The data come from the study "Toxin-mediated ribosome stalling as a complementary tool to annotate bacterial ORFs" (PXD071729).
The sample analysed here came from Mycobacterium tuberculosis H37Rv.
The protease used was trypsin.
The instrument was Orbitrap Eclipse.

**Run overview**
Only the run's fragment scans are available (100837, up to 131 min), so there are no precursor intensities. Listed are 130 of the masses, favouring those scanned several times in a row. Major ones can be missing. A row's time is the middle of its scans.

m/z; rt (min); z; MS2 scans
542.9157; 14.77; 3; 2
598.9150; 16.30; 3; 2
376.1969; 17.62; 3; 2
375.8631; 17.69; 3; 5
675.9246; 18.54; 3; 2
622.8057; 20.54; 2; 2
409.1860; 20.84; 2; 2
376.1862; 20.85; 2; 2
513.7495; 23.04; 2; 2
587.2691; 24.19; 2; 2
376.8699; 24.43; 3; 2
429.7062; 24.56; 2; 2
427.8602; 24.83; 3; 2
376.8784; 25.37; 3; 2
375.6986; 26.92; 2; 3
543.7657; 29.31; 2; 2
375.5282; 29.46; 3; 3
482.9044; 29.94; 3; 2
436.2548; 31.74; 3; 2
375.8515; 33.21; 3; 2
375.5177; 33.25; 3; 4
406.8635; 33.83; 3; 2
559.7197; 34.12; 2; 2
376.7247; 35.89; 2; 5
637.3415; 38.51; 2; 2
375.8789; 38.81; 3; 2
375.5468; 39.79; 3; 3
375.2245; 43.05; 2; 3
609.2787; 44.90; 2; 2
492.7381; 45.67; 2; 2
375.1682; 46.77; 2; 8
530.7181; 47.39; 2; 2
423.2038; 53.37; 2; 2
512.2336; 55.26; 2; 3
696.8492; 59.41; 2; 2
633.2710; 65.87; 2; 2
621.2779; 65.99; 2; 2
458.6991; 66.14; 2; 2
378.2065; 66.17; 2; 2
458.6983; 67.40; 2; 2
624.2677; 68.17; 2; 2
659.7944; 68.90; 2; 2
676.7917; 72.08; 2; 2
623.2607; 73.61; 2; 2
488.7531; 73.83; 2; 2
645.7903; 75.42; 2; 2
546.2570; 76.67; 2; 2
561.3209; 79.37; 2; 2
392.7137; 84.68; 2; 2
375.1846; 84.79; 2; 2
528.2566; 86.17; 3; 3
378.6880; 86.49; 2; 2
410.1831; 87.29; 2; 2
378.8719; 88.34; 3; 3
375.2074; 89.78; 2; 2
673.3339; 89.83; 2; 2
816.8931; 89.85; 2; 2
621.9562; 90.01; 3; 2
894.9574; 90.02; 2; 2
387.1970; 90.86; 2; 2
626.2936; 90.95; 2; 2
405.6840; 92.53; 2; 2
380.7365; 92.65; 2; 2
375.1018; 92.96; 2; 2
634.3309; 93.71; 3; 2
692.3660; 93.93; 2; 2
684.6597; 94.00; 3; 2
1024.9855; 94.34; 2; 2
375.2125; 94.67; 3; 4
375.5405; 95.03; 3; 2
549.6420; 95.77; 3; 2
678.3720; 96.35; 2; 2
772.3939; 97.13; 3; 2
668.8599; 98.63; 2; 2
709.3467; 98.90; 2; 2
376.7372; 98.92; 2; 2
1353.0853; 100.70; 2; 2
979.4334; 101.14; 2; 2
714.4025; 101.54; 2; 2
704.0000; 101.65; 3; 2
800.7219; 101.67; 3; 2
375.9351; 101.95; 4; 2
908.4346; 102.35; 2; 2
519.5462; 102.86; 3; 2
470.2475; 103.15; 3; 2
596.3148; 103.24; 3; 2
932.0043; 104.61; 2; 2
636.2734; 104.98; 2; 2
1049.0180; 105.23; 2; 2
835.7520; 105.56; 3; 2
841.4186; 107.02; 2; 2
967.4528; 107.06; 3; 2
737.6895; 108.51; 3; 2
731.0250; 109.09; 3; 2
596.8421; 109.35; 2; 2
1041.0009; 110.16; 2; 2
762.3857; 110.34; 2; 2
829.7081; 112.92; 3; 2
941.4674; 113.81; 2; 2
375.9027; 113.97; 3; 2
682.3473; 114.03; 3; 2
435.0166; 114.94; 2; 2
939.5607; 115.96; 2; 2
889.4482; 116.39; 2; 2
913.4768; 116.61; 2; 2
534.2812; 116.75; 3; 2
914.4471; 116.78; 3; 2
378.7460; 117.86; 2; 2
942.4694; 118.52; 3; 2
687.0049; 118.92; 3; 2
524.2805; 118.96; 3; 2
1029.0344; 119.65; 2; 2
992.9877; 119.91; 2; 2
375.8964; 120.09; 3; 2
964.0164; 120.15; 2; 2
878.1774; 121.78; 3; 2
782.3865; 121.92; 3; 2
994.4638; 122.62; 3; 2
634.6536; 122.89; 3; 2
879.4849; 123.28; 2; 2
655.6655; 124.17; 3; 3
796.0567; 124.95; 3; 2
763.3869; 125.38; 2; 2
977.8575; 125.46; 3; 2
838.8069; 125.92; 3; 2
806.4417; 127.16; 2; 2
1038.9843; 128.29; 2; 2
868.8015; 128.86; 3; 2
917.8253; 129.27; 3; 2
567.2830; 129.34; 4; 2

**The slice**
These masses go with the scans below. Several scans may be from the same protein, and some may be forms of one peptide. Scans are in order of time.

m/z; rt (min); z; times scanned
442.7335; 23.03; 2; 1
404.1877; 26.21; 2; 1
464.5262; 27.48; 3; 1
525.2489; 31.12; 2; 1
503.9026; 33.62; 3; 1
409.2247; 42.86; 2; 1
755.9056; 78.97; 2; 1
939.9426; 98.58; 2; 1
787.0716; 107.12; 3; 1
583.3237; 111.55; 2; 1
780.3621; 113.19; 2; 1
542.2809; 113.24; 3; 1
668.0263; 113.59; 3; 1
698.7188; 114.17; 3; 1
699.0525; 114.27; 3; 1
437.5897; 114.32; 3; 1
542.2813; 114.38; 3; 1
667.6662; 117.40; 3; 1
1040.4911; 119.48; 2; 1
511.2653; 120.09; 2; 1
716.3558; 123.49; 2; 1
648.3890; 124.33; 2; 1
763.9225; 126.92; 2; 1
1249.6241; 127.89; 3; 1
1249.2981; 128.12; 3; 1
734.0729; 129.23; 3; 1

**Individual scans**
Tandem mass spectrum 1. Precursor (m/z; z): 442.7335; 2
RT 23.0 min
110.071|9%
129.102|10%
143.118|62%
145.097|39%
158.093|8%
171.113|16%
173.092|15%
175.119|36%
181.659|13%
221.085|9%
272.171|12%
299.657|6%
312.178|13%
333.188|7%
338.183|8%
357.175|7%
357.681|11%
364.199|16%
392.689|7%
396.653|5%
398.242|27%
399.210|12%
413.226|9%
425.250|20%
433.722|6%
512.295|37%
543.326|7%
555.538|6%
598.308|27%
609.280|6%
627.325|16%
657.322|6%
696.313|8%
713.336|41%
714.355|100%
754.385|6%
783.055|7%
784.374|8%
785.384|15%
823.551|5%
Labelled peaks:
175.119,y1
312.178,y2
399.210,y3
512.295,y4
627.325,y5
714.355,y6
357.681,y6++
171.113,b2
158.093,y1-NH3
143.118,a2
338.183,int(LSH)
110.071,immonium H
Proposed sequence: AVSDLSHR
Conf.: secure, 99%
Not ruled out: none in contention

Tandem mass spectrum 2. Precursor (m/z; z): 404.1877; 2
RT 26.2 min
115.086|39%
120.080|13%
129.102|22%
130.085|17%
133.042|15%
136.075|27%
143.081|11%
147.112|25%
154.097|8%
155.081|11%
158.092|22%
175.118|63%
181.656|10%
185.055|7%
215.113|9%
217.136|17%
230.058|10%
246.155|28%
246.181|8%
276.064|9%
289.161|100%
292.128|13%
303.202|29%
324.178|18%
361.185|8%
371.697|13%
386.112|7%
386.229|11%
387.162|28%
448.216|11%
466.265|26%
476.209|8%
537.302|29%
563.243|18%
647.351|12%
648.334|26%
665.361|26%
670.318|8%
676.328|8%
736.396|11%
Labelled peaks:
175.118,y1
246.155,y2
361.185,y3
448.216,y4
563.243,y5
676.328,y6
158.092,y1-NH3
217.136,a2
Proposed sequence: MLDSDAR
Conf.: secure, 99%
Not ruled out: none in contention
Probable second peptide in the scan: AAQAYGVK, charge 2, m/z 404.22; its peaks: b2 143.081, y1 147.112, y2 246.181, y3 303.202, y4 466.265, y5 537.302, y6 665.361, y7 736.396

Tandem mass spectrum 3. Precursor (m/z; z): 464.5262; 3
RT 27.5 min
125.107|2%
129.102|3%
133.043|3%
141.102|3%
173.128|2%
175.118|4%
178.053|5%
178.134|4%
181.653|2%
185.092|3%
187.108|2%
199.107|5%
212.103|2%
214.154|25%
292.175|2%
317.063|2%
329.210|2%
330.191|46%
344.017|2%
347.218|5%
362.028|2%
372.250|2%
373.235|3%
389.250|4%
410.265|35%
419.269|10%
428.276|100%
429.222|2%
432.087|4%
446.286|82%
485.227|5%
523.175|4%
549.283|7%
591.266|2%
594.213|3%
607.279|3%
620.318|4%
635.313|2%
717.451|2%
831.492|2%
Labelled peaks:
175.118,y1
389.250,y3
549.283,y4
620.318,y5
523.175,b5-H2O
594.213,b6-H2O
133.043,immonium C(cam)
Proposed sequence: EGHC[Carbamidomethyl]GAC[Carbamidomethyl]AC[Carbamidomethyl]TLR
Conf.: probable, 90%
Not ruled out: none in contention

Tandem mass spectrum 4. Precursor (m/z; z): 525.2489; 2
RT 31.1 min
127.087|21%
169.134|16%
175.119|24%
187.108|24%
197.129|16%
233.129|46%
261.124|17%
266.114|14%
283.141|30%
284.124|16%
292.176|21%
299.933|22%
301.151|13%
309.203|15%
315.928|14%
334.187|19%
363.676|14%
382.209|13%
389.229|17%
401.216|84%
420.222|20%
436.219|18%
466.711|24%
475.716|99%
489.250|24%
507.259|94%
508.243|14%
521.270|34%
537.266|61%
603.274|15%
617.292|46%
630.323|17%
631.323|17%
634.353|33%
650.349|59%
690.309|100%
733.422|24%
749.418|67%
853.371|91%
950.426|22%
Labelled peaks:
175.119,y1
401.216,y3
603.274,y5
690.309,y6
853.371,y7
950.426,y8
475.716,y8++
197.129,b2
466.711,y8-H2O++
169.134,a2
Proposed sequence: VPYSSDPER
Conf.: secure, 99%
Not ruled out: none in contention

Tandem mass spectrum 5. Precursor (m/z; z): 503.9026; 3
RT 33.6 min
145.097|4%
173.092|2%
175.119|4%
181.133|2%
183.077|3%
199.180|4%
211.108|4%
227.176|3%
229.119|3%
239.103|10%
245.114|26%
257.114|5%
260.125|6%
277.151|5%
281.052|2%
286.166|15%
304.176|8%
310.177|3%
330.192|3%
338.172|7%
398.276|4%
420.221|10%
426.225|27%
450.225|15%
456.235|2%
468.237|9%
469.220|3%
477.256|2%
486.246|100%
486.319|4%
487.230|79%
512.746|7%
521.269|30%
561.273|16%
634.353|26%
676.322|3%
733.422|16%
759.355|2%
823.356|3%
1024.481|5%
Labelled peaks:
175.119,y1
1024.481,y10
512.746,y10++
561.273,y11++
173.092,b2
145.097,a2
260.125,a3
Proposed sequence: TADTPPDDSGGLHAR
Conf.: probable, 90%
Not ruled out: none in contention

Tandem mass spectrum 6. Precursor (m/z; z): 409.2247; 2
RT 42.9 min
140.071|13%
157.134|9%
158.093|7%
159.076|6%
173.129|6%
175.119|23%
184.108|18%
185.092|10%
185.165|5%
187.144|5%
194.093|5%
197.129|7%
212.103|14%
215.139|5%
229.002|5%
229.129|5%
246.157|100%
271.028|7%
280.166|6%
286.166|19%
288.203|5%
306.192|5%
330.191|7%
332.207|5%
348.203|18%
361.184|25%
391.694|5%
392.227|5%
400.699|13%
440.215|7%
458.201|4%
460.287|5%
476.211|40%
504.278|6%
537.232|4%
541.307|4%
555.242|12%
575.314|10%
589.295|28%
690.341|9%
Labelled peaks:
175.119,y1
288.203,y2
504.278,y4
575.314,y5
158.093,y1-NH3
215.139,a2
Proposed sequence: ELASELR
Conf.: probable, 90%
Not ruled out: none in contention

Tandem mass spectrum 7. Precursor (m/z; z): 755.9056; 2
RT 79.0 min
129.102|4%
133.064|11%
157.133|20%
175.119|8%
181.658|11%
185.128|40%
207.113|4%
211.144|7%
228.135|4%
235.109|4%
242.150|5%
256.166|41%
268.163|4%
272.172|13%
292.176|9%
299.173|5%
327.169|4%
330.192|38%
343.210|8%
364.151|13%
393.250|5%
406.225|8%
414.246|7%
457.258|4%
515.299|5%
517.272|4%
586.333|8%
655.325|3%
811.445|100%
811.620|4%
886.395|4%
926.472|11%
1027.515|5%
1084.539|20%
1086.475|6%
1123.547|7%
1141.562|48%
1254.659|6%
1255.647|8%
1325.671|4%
Labelled peaks: none
Proposed sequence: unknown
A peptide near this m/z would explain some peaks: LAALGGTDPQATAAPR, charge 2, m/z 755.41; its peaks: y1 175.119, b2 185.128, b3 256.166, y2 272.172, y3 343.210, y4 414.246, y6 586.333, y8 811.445, y9 926.472, y10 1027.515, y11 1084.539, y12 1141.562

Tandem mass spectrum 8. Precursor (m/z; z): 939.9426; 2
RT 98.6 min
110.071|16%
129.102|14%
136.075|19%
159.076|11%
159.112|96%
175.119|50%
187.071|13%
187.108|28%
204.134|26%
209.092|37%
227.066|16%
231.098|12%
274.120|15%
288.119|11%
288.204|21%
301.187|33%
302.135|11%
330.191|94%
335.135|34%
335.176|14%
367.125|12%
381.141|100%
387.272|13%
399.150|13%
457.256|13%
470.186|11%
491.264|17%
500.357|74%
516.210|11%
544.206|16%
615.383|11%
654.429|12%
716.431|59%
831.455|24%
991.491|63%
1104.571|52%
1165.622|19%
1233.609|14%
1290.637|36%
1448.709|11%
Labelled peaks:
175.119,y1
288.204,y2
387.272,y3
500.357,y4
615.383,y5
716.431,y6
831.455,y7
991.491,y8
1104.571,y9
1233.609,y10
1290.637,y11
1448.709,y13
187.108,b2
470.186,b5-H2O
159.112,a2
159.076,int(GT)
187.071,int(GE)
274.120,int(LC[Carbamidomethyl])
288.119,int(TGE)
Proposed sequence: SVEDGTGELC[Carbamidomethyl]DTDLVLR
Conf.: secure, 99%
Not ruled out: none in contention

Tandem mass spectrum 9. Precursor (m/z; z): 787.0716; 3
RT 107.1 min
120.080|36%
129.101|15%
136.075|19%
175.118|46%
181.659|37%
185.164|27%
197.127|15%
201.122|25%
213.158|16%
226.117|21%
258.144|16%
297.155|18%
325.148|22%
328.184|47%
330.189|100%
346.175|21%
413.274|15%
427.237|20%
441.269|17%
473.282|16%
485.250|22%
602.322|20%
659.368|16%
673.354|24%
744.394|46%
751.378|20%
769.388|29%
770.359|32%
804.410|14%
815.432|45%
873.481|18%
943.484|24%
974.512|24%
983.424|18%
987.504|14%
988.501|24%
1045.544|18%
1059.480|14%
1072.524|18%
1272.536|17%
Labelled peaks: none
Proposed sequence: unassigned

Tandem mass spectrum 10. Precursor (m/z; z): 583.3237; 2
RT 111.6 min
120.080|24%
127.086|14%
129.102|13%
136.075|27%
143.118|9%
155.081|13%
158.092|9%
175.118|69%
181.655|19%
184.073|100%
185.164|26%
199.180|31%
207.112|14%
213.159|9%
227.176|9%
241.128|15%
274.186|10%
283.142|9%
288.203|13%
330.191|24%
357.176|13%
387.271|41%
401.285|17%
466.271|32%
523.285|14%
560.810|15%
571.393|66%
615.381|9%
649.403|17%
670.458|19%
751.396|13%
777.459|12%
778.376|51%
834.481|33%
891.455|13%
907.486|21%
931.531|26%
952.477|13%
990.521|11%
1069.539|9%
Labelled peaks:
175.118,y1
288.203,y2
649.403,y5
777.459,y6
834.481,y7
931.531,y8
466.271,y8++
158.092,y1-NH3
207.112,a2
283.142,int(PGQ)
120.080,immonium F
136.075,immonium Y
Proposed sequence: YAPGQFLTLR
Conf.: probable, 95%
Not ruled out: none in contention
Probable second peptide in the scan: TREYIDIVR, charge 2, m/z 582.82; its peaks: y2 274.186, y3 387.271, y5 615.381, b6 778.376, b7 891.455, y7 907.486, b8 990.521

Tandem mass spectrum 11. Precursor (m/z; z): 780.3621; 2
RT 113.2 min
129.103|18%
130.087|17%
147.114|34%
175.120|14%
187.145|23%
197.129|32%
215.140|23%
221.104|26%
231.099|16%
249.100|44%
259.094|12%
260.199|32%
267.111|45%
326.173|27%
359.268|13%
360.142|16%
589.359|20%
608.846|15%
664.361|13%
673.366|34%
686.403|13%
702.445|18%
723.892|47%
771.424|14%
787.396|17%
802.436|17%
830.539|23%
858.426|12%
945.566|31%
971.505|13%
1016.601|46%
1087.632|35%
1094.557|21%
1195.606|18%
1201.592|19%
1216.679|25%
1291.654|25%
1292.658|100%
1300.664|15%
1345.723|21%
Labelled peaks:
175.120,y1
802.436,y6
Proposed sequence: MPDDDLAWNDLVR
Conf.: outside chance, 30%
Not ruled out: none in contention

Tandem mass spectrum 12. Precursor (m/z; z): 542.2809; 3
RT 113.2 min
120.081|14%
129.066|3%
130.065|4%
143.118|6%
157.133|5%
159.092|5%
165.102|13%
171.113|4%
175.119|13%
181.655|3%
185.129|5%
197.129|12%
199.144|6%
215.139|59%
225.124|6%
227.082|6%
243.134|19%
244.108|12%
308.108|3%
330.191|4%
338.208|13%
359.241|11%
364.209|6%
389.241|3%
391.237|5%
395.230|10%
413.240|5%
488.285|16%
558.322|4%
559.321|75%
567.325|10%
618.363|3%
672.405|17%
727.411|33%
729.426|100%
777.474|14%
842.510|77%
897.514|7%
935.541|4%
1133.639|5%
Labelled peaks:
175.119,y1
777.474,y7
389.241,y7++
935.541,y9
1133.639,y11
567.325,y11++
308.108,b2
558.322,y11-H2O++
120.081,immonium F
Proposed sequence: FC[Carbamidomethyl]PSPTGTPHVGLVR
Conf.: probable, 90%
Not ruled out: none in contention
Probable second peptide in the scan: EILGIAEAIR, charge 2, m/z 542.82; its peaks: b2 243.134, y3 359.241, b4 413.240, y4 488.285, y5 559.321, y6 672.405, y7 729.426, y8 842.510

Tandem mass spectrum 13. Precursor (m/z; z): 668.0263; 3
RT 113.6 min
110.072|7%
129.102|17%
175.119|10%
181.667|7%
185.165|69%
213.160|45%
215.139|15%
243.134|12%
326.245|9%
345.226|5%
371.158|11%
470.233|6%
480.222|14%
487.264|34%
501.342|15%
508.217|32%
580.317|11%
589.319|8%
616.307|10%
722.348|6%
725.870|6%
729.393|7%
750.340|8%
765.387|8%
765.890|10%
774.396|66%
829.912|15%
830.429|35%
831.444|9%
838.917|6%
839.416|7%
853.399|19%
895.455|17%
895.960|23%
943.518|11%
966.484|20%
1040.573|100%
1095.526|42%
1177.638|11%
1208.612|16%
Labelled peaks:
175.119,y1
487.264,y4
616.307,y5
729.393,y6
830.429,y7
943.518,y8
1040.573,y9
1177.638,y10
589.319,y10++
725.870,y13++
774.396,y14++
838.917,y15++
895.455,y16++
213.160,b2
326.245,b3
470.233,y4-NH3
580.317,y10-H2O++
765.387,y14-H2O++
765.890,y14-NH3++
829.912,y15-H2O++
185.165,a2
215.139,int(IT)
243.134,int(LE)
371.158,int(PSAD)
508.217,int(PSADH)
110.072,immonium H
839.416,y15++ isotope
895.960,y16++ isotope
Proposed sequence: IVLEPSADHPITIEPTNR
Conf.: secure, 99%
Not ruled out: none in contention
Probable second peptide in the scan: KIEIGC[Carbamidomethyl]YQGLR, charge 2, m/z 668.86; its peaks: y3 345.226, y7 853.399, y8 966.484, y9 1095.526, y10 1208.612

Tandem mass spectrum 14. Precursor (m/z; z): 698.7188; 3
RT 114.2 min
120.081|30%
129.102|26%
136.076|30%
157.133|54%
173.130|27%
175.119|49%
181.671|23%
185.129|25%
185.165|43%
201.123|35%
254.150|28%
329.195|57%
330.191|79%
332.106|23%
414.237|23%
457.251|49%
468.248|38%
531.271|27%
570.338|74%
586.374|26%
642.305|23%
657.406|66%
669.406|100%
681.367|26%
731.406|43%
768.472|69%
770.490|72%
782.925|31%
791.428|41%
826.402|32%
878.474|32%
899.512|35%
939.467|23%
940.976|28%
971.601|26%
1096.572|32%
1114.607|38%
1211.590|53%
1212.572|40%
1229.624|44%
Labelled peaks:
175.119,y1
329.195,y3
457.251,y4
570.338,y5
669.406,y6
768.472,y7
899.512,y8
1114.607,y11
1229.624,y12
791.428,y16++
254.150,int(PGV)
468.248,int(PGVVD)
Proposed sequence: AAVTGLPGVVDGGTMVVIQGPR
Conf.: probable, 90%
Not ruled out: none in contention

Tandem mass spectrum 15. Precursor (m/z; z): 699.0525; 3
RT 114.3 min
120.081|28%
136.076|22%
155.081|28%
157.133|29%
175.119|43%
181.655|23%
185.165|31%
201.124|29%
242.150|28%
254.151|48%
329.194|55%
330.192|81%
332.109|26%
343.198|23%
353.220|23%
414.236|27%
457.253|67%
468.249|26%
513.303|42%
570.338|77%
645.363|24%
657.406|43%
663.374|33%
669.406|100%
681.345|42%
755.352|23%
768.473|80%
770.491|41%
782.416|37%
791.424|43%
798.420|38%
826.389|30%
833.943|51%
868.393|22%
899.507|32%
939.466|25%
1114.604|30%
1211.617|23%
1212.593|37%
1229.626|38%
Labelled peaks:
175.119,y1
329.194,y3
457.253,y4
570.338,y5
669.406,y6
768.473,y7
899.507,y8
1114.604,y11
1229.626,y12
791.424,y16++
242.150,b3
343.198,b4
513.303,b6
1211.617,y12-H2O
782.416,y16-H2O++
155.081,int(PG)
201.124,int(VT)
254.151,int(PGV)
353.220,int(PGVV)
468.249,int(PGVVD)
Proposed sequence: AAVTGLPGVVDGGTMVVIQGPR with an M+1 precursor
Conf.: secure, 99%
Not ruled out: none in contention

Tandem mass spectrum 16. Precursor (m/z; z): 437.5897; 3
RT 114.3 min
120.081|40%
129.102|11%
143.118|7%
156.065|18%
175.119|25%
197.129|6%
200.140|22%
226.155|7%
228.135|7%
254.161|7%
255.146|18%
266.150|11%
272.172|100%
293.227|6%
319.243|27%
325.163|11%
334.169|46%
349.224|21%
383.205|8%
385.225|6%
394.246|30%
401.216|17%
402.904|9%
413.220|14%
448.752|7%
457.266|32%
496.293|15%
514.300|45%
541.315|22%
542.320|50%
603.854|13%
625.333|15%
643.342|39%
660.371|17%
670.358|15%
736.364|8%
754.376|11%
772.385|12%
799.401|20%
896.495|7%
Labelled peaks:
175.119,y1
660.371,y6
457.266,y8++
542.320,y10++
228.135,b2
643.342,y6-NH3
896.495,y8-NH3
448.752,y8-NH3++
200.140,a2
Proposed sequence: NLGIPRPTLSSR
Conf.: probable, 90%
Not ruled out: none in contention
Probable second peptide in the scan: KPPAFEELEPR, charge 3, m/z 438.24; its peaks: b2 226.155, y2 272.172, b4 394.246, y3 401.216, y4 514.300, b5 541.315, b6 670.358, y6 772.385, b7 799.401

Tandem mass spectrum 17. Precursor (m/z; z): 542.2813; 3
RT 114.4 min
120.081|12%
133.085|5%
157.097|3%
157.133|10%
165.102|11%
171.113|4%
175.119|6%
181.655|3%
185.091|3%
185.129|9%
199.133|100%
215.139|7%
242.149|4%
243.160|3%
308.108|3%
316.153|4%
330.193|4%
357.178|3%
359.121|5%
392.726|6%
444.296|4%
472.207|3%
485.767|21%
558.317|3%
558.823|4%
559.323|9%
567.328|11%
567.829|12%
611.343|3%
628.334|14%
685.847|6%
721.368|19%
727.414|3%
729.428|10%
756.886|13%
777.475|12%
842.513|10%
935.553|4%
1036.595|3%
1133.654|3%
The same precursor as scan 12. The peaks in common include scan 12's b2, y1, y7, y9, y11 and y11++.
Labelled peaks:
175.119,y1
444.296,y4
777.475,y7
935.553,y9
1036.595,y10
1133.654,y11
567.328,y11++
308.108,b2
558.317,y11-H2O++
120.081,immonium F
558.823,y11-H2O++ isotope
567.829,y11++ isotope
Proposed sequence: FC[Carbamidomethyl]PSPTGTPHVGLVR
Conf.: secure, 99%
Not ruled out: none in contention

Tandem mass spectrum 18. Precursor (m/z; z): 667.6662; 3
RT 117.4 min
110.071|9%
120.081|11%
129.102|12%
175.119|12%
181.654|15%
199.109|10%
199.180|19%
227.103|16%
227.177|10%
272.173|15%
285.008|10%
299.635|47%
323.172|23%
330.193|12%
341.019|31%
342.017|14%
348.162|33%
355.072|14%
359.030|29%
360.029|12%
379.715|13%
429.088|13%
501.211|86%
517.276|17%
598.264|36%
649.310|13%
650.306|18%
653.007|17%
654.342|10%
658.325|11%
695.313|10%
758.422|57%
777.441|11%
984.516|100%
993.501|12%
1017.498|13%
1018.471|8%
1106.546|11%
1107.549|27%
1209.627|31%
Labelled peaks:
175.119,y1
272.173,y2
758.422,y6
379.715,y6++
984.516,y8
1209.627,y10
501.211,b4
598.264,b5
299.635,b5++
695.313,b6
348.162,b6++
199.109,int(PE-CO)
227.103,int(PE)
323.172,int(PPQ)
517.276,int(PPPPQ)
110.071,immonium H
120.081,immonium F
Proposed sequence: HYEAPPPPQPEPLFEPR
Conf.: secure, 99%
Not ruled out: none in contention

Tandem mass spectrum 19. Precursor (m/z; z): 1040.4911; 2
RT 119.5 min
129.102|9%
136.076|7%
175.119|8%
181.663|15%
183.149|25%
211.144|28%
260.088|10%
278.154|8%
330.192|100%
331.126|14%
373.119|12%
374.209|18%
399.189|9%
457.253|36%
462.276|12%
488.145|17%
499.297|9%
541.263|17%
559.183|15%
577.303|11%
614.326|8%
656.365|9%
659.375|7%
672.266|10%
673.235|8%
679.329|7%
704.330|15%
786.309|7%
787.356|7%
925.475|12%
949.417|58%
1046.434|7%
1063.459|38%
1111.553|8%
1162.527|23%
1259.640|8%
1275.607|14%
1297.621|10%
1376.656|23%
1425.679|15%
Labelled peaks:
278.154,y2
462.276,y4
577.303,y5
949.417,y8
1063.459,y9
1162.527,y10
1275.607,y11
1376.656,y12
331.126,b4
541.263,b6
704.330,b7
129.102,y1-H2O
374.209,y3-NH3
1046.434,y9-NH3
183.149,int(PL-CO)
211.144,int(PL)
260.088,int(SGD)
373.119,int(PC[Carbamidomethyl]D)
488.145,int(PC[Carbamidomethyl]DD)
559.183,int(PC[Carbamidomethyl]DDA)
672.266,int(PC[Carbamidomethyl]DDAL)
136.076,immonium Y
Proposed sequence: ASGDPLYTLVNPC[Carbamidomethyl]DDALMK
Conf.: secure, 99%
Not ruled out: none in contention

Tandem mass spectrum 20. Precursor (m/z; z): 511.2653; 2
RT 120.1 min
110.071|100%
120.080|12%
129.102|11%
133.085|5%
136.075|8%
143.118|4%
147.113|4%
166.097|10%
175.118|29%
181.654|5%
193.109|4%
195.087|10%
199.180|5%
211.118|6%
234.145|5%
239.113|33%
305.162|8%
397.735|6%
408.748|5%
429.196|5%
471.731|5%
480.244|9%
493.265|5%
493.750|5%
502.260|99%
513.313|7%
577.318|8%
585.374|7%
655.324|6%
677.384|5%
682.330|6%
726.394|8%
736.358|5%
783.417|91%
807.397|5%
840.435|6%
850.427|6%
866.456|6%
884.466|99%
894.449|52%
Labelled peaks:
175.118,y1
726.394,y6
783.417,y7
884.466,y8
239.113,b2
305.162,y2-NH3
866.456,y8-H2O
682.330,b7-H2O
211.118,a2
502.260,prec-H2O++
110.071,immonium H
120.080,immonium F
Proposed sequence: HTGGTFVFR
Conf.: secure, 99%
Not ruled out: none in contention

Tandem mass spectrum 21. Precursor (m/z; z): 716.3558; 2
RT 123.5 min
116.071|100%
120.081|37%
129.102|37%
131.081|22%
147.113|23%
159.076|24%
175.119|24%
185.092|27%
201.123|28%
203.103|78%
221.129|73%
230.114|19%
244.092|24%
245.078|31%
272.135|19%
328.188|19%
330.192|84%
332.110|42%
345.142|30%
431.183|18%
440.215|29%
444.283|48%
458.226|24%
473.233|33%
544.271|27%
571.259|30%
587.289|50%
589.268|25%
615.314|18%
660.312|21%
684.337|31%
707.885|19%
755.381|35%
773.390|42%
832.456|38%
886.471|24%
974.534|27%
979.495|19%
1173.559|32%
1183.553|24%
Labelled peaks:
116.071,y1
203.103,y2
159.076,b2
230.114,b3
345.142,b4
458.226,b5
589.268,b6
773.390,b8
886.471,b9
185.092,y2-H2O
440.215,b5-H2O
571.259,b6-H2O
684.337,b7-H2O
755.381,b8-H2O
131.081,a2
328.188,int(LVD)
332.110,int(DES)
Proposed sequence: SAADLMLALVDESP
Conf.: secure, 99%
Not ruled out: none in contention

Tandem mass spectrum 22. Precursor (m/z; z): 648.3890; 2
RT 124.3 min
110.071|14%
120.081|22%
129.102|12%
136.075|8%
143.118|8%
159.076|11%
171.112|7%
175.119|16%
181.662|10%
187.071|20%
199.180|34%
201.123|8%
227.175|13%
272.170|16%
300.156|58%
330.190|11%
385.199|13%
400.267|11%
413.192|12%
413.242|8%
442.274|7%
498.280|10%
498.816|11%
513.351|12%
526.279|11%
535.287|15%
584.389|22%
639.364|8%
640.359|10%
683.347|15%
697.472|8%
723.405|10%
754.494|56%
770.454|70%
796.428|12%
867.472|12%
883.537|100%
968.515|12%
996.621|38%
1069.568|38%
Labelled peaks:
175.119,y1
272.170,y2
400.267,y3
513.351,y4
584.389,y5
697.472,y6
754.494,y7
883.537,y8
442.274,y8++
996.621,y9
498.816,y9++
187.071,b2
300.156,b3
413.242,b4
159.076,a2
143.118,int(GL-CO)
171.112,int(GL)
Proposed sequence: DALIEGLALKPR
Conf.: secure, 99%
Not ruled out: none in contention
Probable second peptide in the scan: LITTALHELER, charge 2, m/z 648.37; its peaks: b2 227.175, y5 683.347, y6 796.428, y7 867.472, y8 968.515, y9 1069.568

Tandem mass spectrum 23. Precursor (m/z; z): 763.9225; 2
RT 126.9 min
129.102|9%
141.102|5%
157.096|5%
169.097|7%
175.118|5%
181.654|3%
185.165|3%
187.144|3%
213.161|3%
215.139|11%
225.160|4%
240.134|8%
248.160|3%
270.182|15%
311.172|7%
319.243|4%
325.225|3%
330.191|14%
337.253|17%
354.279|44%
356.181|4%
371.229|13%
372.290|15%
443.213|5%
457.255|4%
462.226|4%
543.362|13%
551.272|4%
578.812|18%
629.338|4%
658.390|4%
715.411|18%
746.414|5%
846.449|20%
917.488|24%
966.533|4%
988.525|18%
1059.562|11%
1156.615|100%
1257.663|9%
Labelled peaks:
175.118,y1
543.362,y5
658.390,y6
715.411,y7
846.449,y8
917.488,y9
988.525,y10
1059.562,y11
1156.615,y12
578.812,y12++
1257.663,y13
629.338,y13++
157.096,b2
270.182,b3
371.229,b4
129.102,a2
141.102,int(PA-CO)
169.097,int(PA)
185.165,int(VL-CO)
187.144,int(LT-CO)
213.161,int(VL)
215.139,int(LT)
240.134,int(PAA)
311.172,int(PAAA)
Proposed sequence: GVLTPAAAMGDALLAR
Conf.: secure, 99%
Not ruled out: none in contention

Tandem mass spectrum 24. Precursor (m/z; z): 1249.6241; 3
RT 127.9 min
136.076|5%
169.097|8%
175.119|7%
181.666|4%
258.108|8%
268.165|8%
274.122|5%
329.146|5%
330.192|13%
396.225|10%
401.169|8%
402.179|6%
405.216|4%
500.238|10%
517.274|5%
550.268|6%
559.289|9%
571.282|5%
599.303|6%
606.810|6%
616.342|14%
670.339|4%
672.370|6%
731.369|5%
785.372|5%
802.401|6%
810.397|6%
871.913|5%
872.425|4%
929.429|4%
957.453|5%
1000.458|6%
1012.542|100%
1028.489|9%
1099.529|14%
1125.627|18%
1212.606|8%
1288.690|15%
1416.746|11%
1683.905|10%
Labelled peaks:
175.119,y1
517.274,y4
616.342,y5
731.369,y6
802.401,y7
1012.542,y9
1125.627,y10
1288.690,y11
1416.746,y12
1683.905,y15
401.169,b4
500.238,b5
599.303,b6
670.339,b7
785.372,b8
957.453,b10
1028.489,b11
1099.529,b12
1212.606,b13
169.097,int(PA)
258.108,int(QE)
268.165,int(PAV)
274.122,int(LC[Carbamidomethyl])
329.146,int(QEA)
396.225,int(PAVQ)
402.179,int(C[Carbamidomethyl]LQ)
405.216,int(QYI)
559.289,int(PAVQY)
672.370,int(PAVQYI)
136.076,immonium Y
Proposed sequence: VN[Deamidated]GEVVADTAAALC[Carbamidomethyl]LQEASYPAVQYIPLADVVQDR
Conf.: probable, 95%
Not ruled out: none in contention

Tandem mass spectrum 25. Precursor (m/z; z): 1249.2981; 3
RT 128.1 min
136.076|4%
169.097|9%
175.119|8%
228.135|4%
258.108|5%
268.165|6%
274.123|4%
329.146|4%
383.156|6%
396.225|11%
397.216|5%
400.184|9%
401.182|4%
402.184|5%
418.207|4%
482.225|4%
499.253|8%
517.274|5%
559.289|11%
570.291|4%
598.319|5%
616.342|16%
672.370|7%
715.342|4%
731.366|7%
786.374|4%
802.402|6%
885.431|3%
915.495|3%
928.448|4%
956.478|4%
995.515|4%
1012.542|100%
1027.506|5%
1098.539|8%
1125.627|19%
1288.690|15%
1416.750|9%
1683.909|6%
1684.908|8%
Against scan 24, the neutral mass is about 0.98 Da lighter. Shared peaks include that scan's y5, y6, y7, y9, y10, y11, y12 and y15. Moved by the same mass: that scan's b4 to 400.184, b5 to 499.253, b6 to 598.319, b10 to 956.478, b11 to 1027.506.
Labelled peaks:
175.119,y1
418.207,y3
517.274,y4
616.342,y5
731.366,y6
802.402,y7
915.495,y8
1012.542,y9
1125.627,y10
1288.690,y11
1416.750,y12
1683.909,y15
400.184,b4
499.253,b5
598.319,b6
885.431,b9
956.478,b10
1027.506,b11
1098.539,b12
401.182,y3-NH3
995.515,y9-NH3
383.156,b4-NH3
482.225,b5-NH3
169.097,int(PA)
228.135,int(VQ)
258.108,int(QE)
268.165,int(PAV)
274.123,int(LC[Carbamidomethyl])
329.146,int(QEA)
396.225,int(PAVQ)
402.184,int(C[Carbamidomethyl]LQ)
559.289,int(PAVQY)
672.370,int(PAVQYI)
136.076,immonium Y
1684.908,y15 isotope
Proposed sequence: VNGEVVADTAAALC[Carbamidomethyl]LQEASYPAVQYIPLADVVQDR
Conf.: secure, 99%
Not ruled out: none in contention

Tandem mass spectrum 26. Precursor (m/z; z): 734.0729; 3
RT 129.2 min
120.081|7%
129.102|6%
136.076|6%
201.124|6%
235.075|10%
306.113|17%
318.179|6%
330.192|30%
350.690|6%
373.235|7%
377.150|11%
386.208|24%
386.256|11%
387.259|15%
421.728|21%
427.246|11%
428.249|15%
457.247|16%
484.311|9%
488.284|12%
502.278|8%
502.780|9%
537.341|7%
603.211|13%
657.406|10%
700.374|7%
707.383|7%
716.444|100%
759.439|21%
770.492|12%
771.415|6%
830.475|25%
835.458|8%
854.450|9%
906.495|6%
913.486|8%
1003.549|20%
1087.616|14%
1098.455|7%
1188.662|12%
Labelled peaks:
318.179,y3
488.284,y5
759.439,y8
830.475,y9
1087.616,y12
1188.662,y13
235.075,b2
306.113,b3
377.150,b4
700.374,b7
771.415,b8
913.486,b10
129.102,y1-H2O
537.341,int(PILAAA)
Proposed sequence: SM[Oxidation]AAPILAAAVTGTVAGTIGLGNK
Conf.: secure, 99%
Not ruled out: none in contention

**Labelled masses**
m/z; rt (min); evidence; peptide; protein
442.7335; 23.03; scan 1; AVSDLSHR; Rv3095 (or a close relative)
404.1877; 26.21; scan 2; MLDSDAR; Rv0880
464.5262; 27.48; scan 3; EGHC[Carbamidomethyl]GAC[Carbamidomethyl]AC[Carbamidomethyl]TLR; hmp
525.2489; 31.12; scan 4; VPYSSDPER; Rv3095 (or a close relative)
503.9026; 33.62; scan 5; TADTPPDDSGGLHAR; Probable conserved transmembrane protein rich in alanine and arginine and proline (O06278)
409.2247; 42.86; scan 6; ELASELR; Probable conserved transmembrane protein rich in alanine and arginine and proline (O06278)
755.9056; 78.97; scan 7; unknown; -
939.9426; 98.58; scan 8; SVEDGTGELC[Carbamidomethyl]DTDLVLR; Rv2953
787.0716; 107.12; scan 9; unknown; -
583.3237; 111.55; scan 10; YAPGQFLTLR; hmp
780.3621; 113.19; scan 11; MPDDDLAWNDLVR (only a guess); gltX, if the peptide is right
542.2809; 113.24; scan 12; FC[Carbamidomethyl]PSPTGTPHVGLVR; gltX
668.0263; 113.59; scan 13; IVLEPSADHPITIEPTNR; Conserved protein (P96817)
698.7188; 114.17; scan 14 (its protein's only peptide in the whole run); AAVTGLPGVVDGGTMVVIQGPR; mtnP (rests on one peptide)
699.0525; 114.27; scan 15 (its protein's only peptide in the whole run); AAVTGLPGVVDGGTMVVIQGPR with an M+1 precursor; mtnP (rests on one peptide)
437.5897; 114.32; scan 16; NLGIPRPTLSSR; Rv3095 (or a close relative)
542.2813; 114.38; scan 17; FC[Carbamidomethyl]PSPTGTPHVGLVR; gltX
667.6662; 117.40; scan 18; HYEAPPPPQPEPLFEPR; Probable conserved transmembrane protein rich in alanine and arginine and proline (O06278)
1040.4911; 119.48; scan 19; ASGDPLYTLVNPC[Carbamidomethyl]DDALMK; gltX
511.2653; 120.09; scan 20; HTGGTFVFR; gltX
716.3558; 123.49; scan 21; SAADLMLALVDESP; Rv0880
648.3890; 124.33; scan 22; DALIEGLALKPR; gltX
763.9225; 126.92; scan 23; GVLTPAAAMGDALLAR; Rv2953
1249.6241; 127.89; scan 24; VN[Deamidated]GEVVADTAAALC[Carbamidomethyl]LQEASYPAVQYIPLADVVQDR; Conserved protein (P96817)
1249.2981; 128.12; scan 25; VNGEVVADTAAALC[Carbamidomethyl]LQEASYPAVQYIPLADVVQDR; Conserved protein (P96817)
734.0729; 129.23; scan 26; SM[Oxidation]AAPILAAAVTGTVAGTIGLGNK; Rv2953

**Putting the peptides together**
- Scans 1, 4 and 16: 3 peptides of Uncharacterized HTH-type transcriptional regulator Rv3095 (Rv3095, P9WMG3). These scans cover residues 2-9, 47-58 and 71-79 of its 158 residues. Each could also come from a close relative.
- Scans 2 and 21: 2 peptides of HTH-type transcriptional regulator Rv0880 (Rv0880, P9WMF1). These scans cover residues 1-7 and 130-143 of its 143 residues.
- Scans 3 and 10: 2 peptides of 3-ketosteroid-9-alpha-monooxygenase, ferredoxin reductase component (hmp, P9WJ93). These scans cover residues 52-61 and 307-318 of its 358 residues.
- Scans 5, 6 and 18: 3 peptides of Probable conserved transmembrane protein rich in alanine and arginine and proline (Rv3604c, O06278). These scans cover residues 109-115, 212-228 and 352-366 of its 397 residues.
- Scans 8, 23 and 26: 3 peptides of Trans-acting enoyl reductase (Rv2953, P9WGV5). These scans cover residues 158-174, 284-307 and 389-404 of its 418 residues.
- Scans 12, 17, 19, 20 and 22: 4 peptides of Glutamate--tRNA ligase (gltX, P9WFV9). These scans cover residues 11-25, 36-44, 190-208 and 434-445 of its 490 residues. Scan 11 may belong here too.
- Scans 13, 24 and 25: 2 peptides of Conserved protein (Rv0140, P96817). These scans cover residues 5-22 and 28-62 of its 126 residues.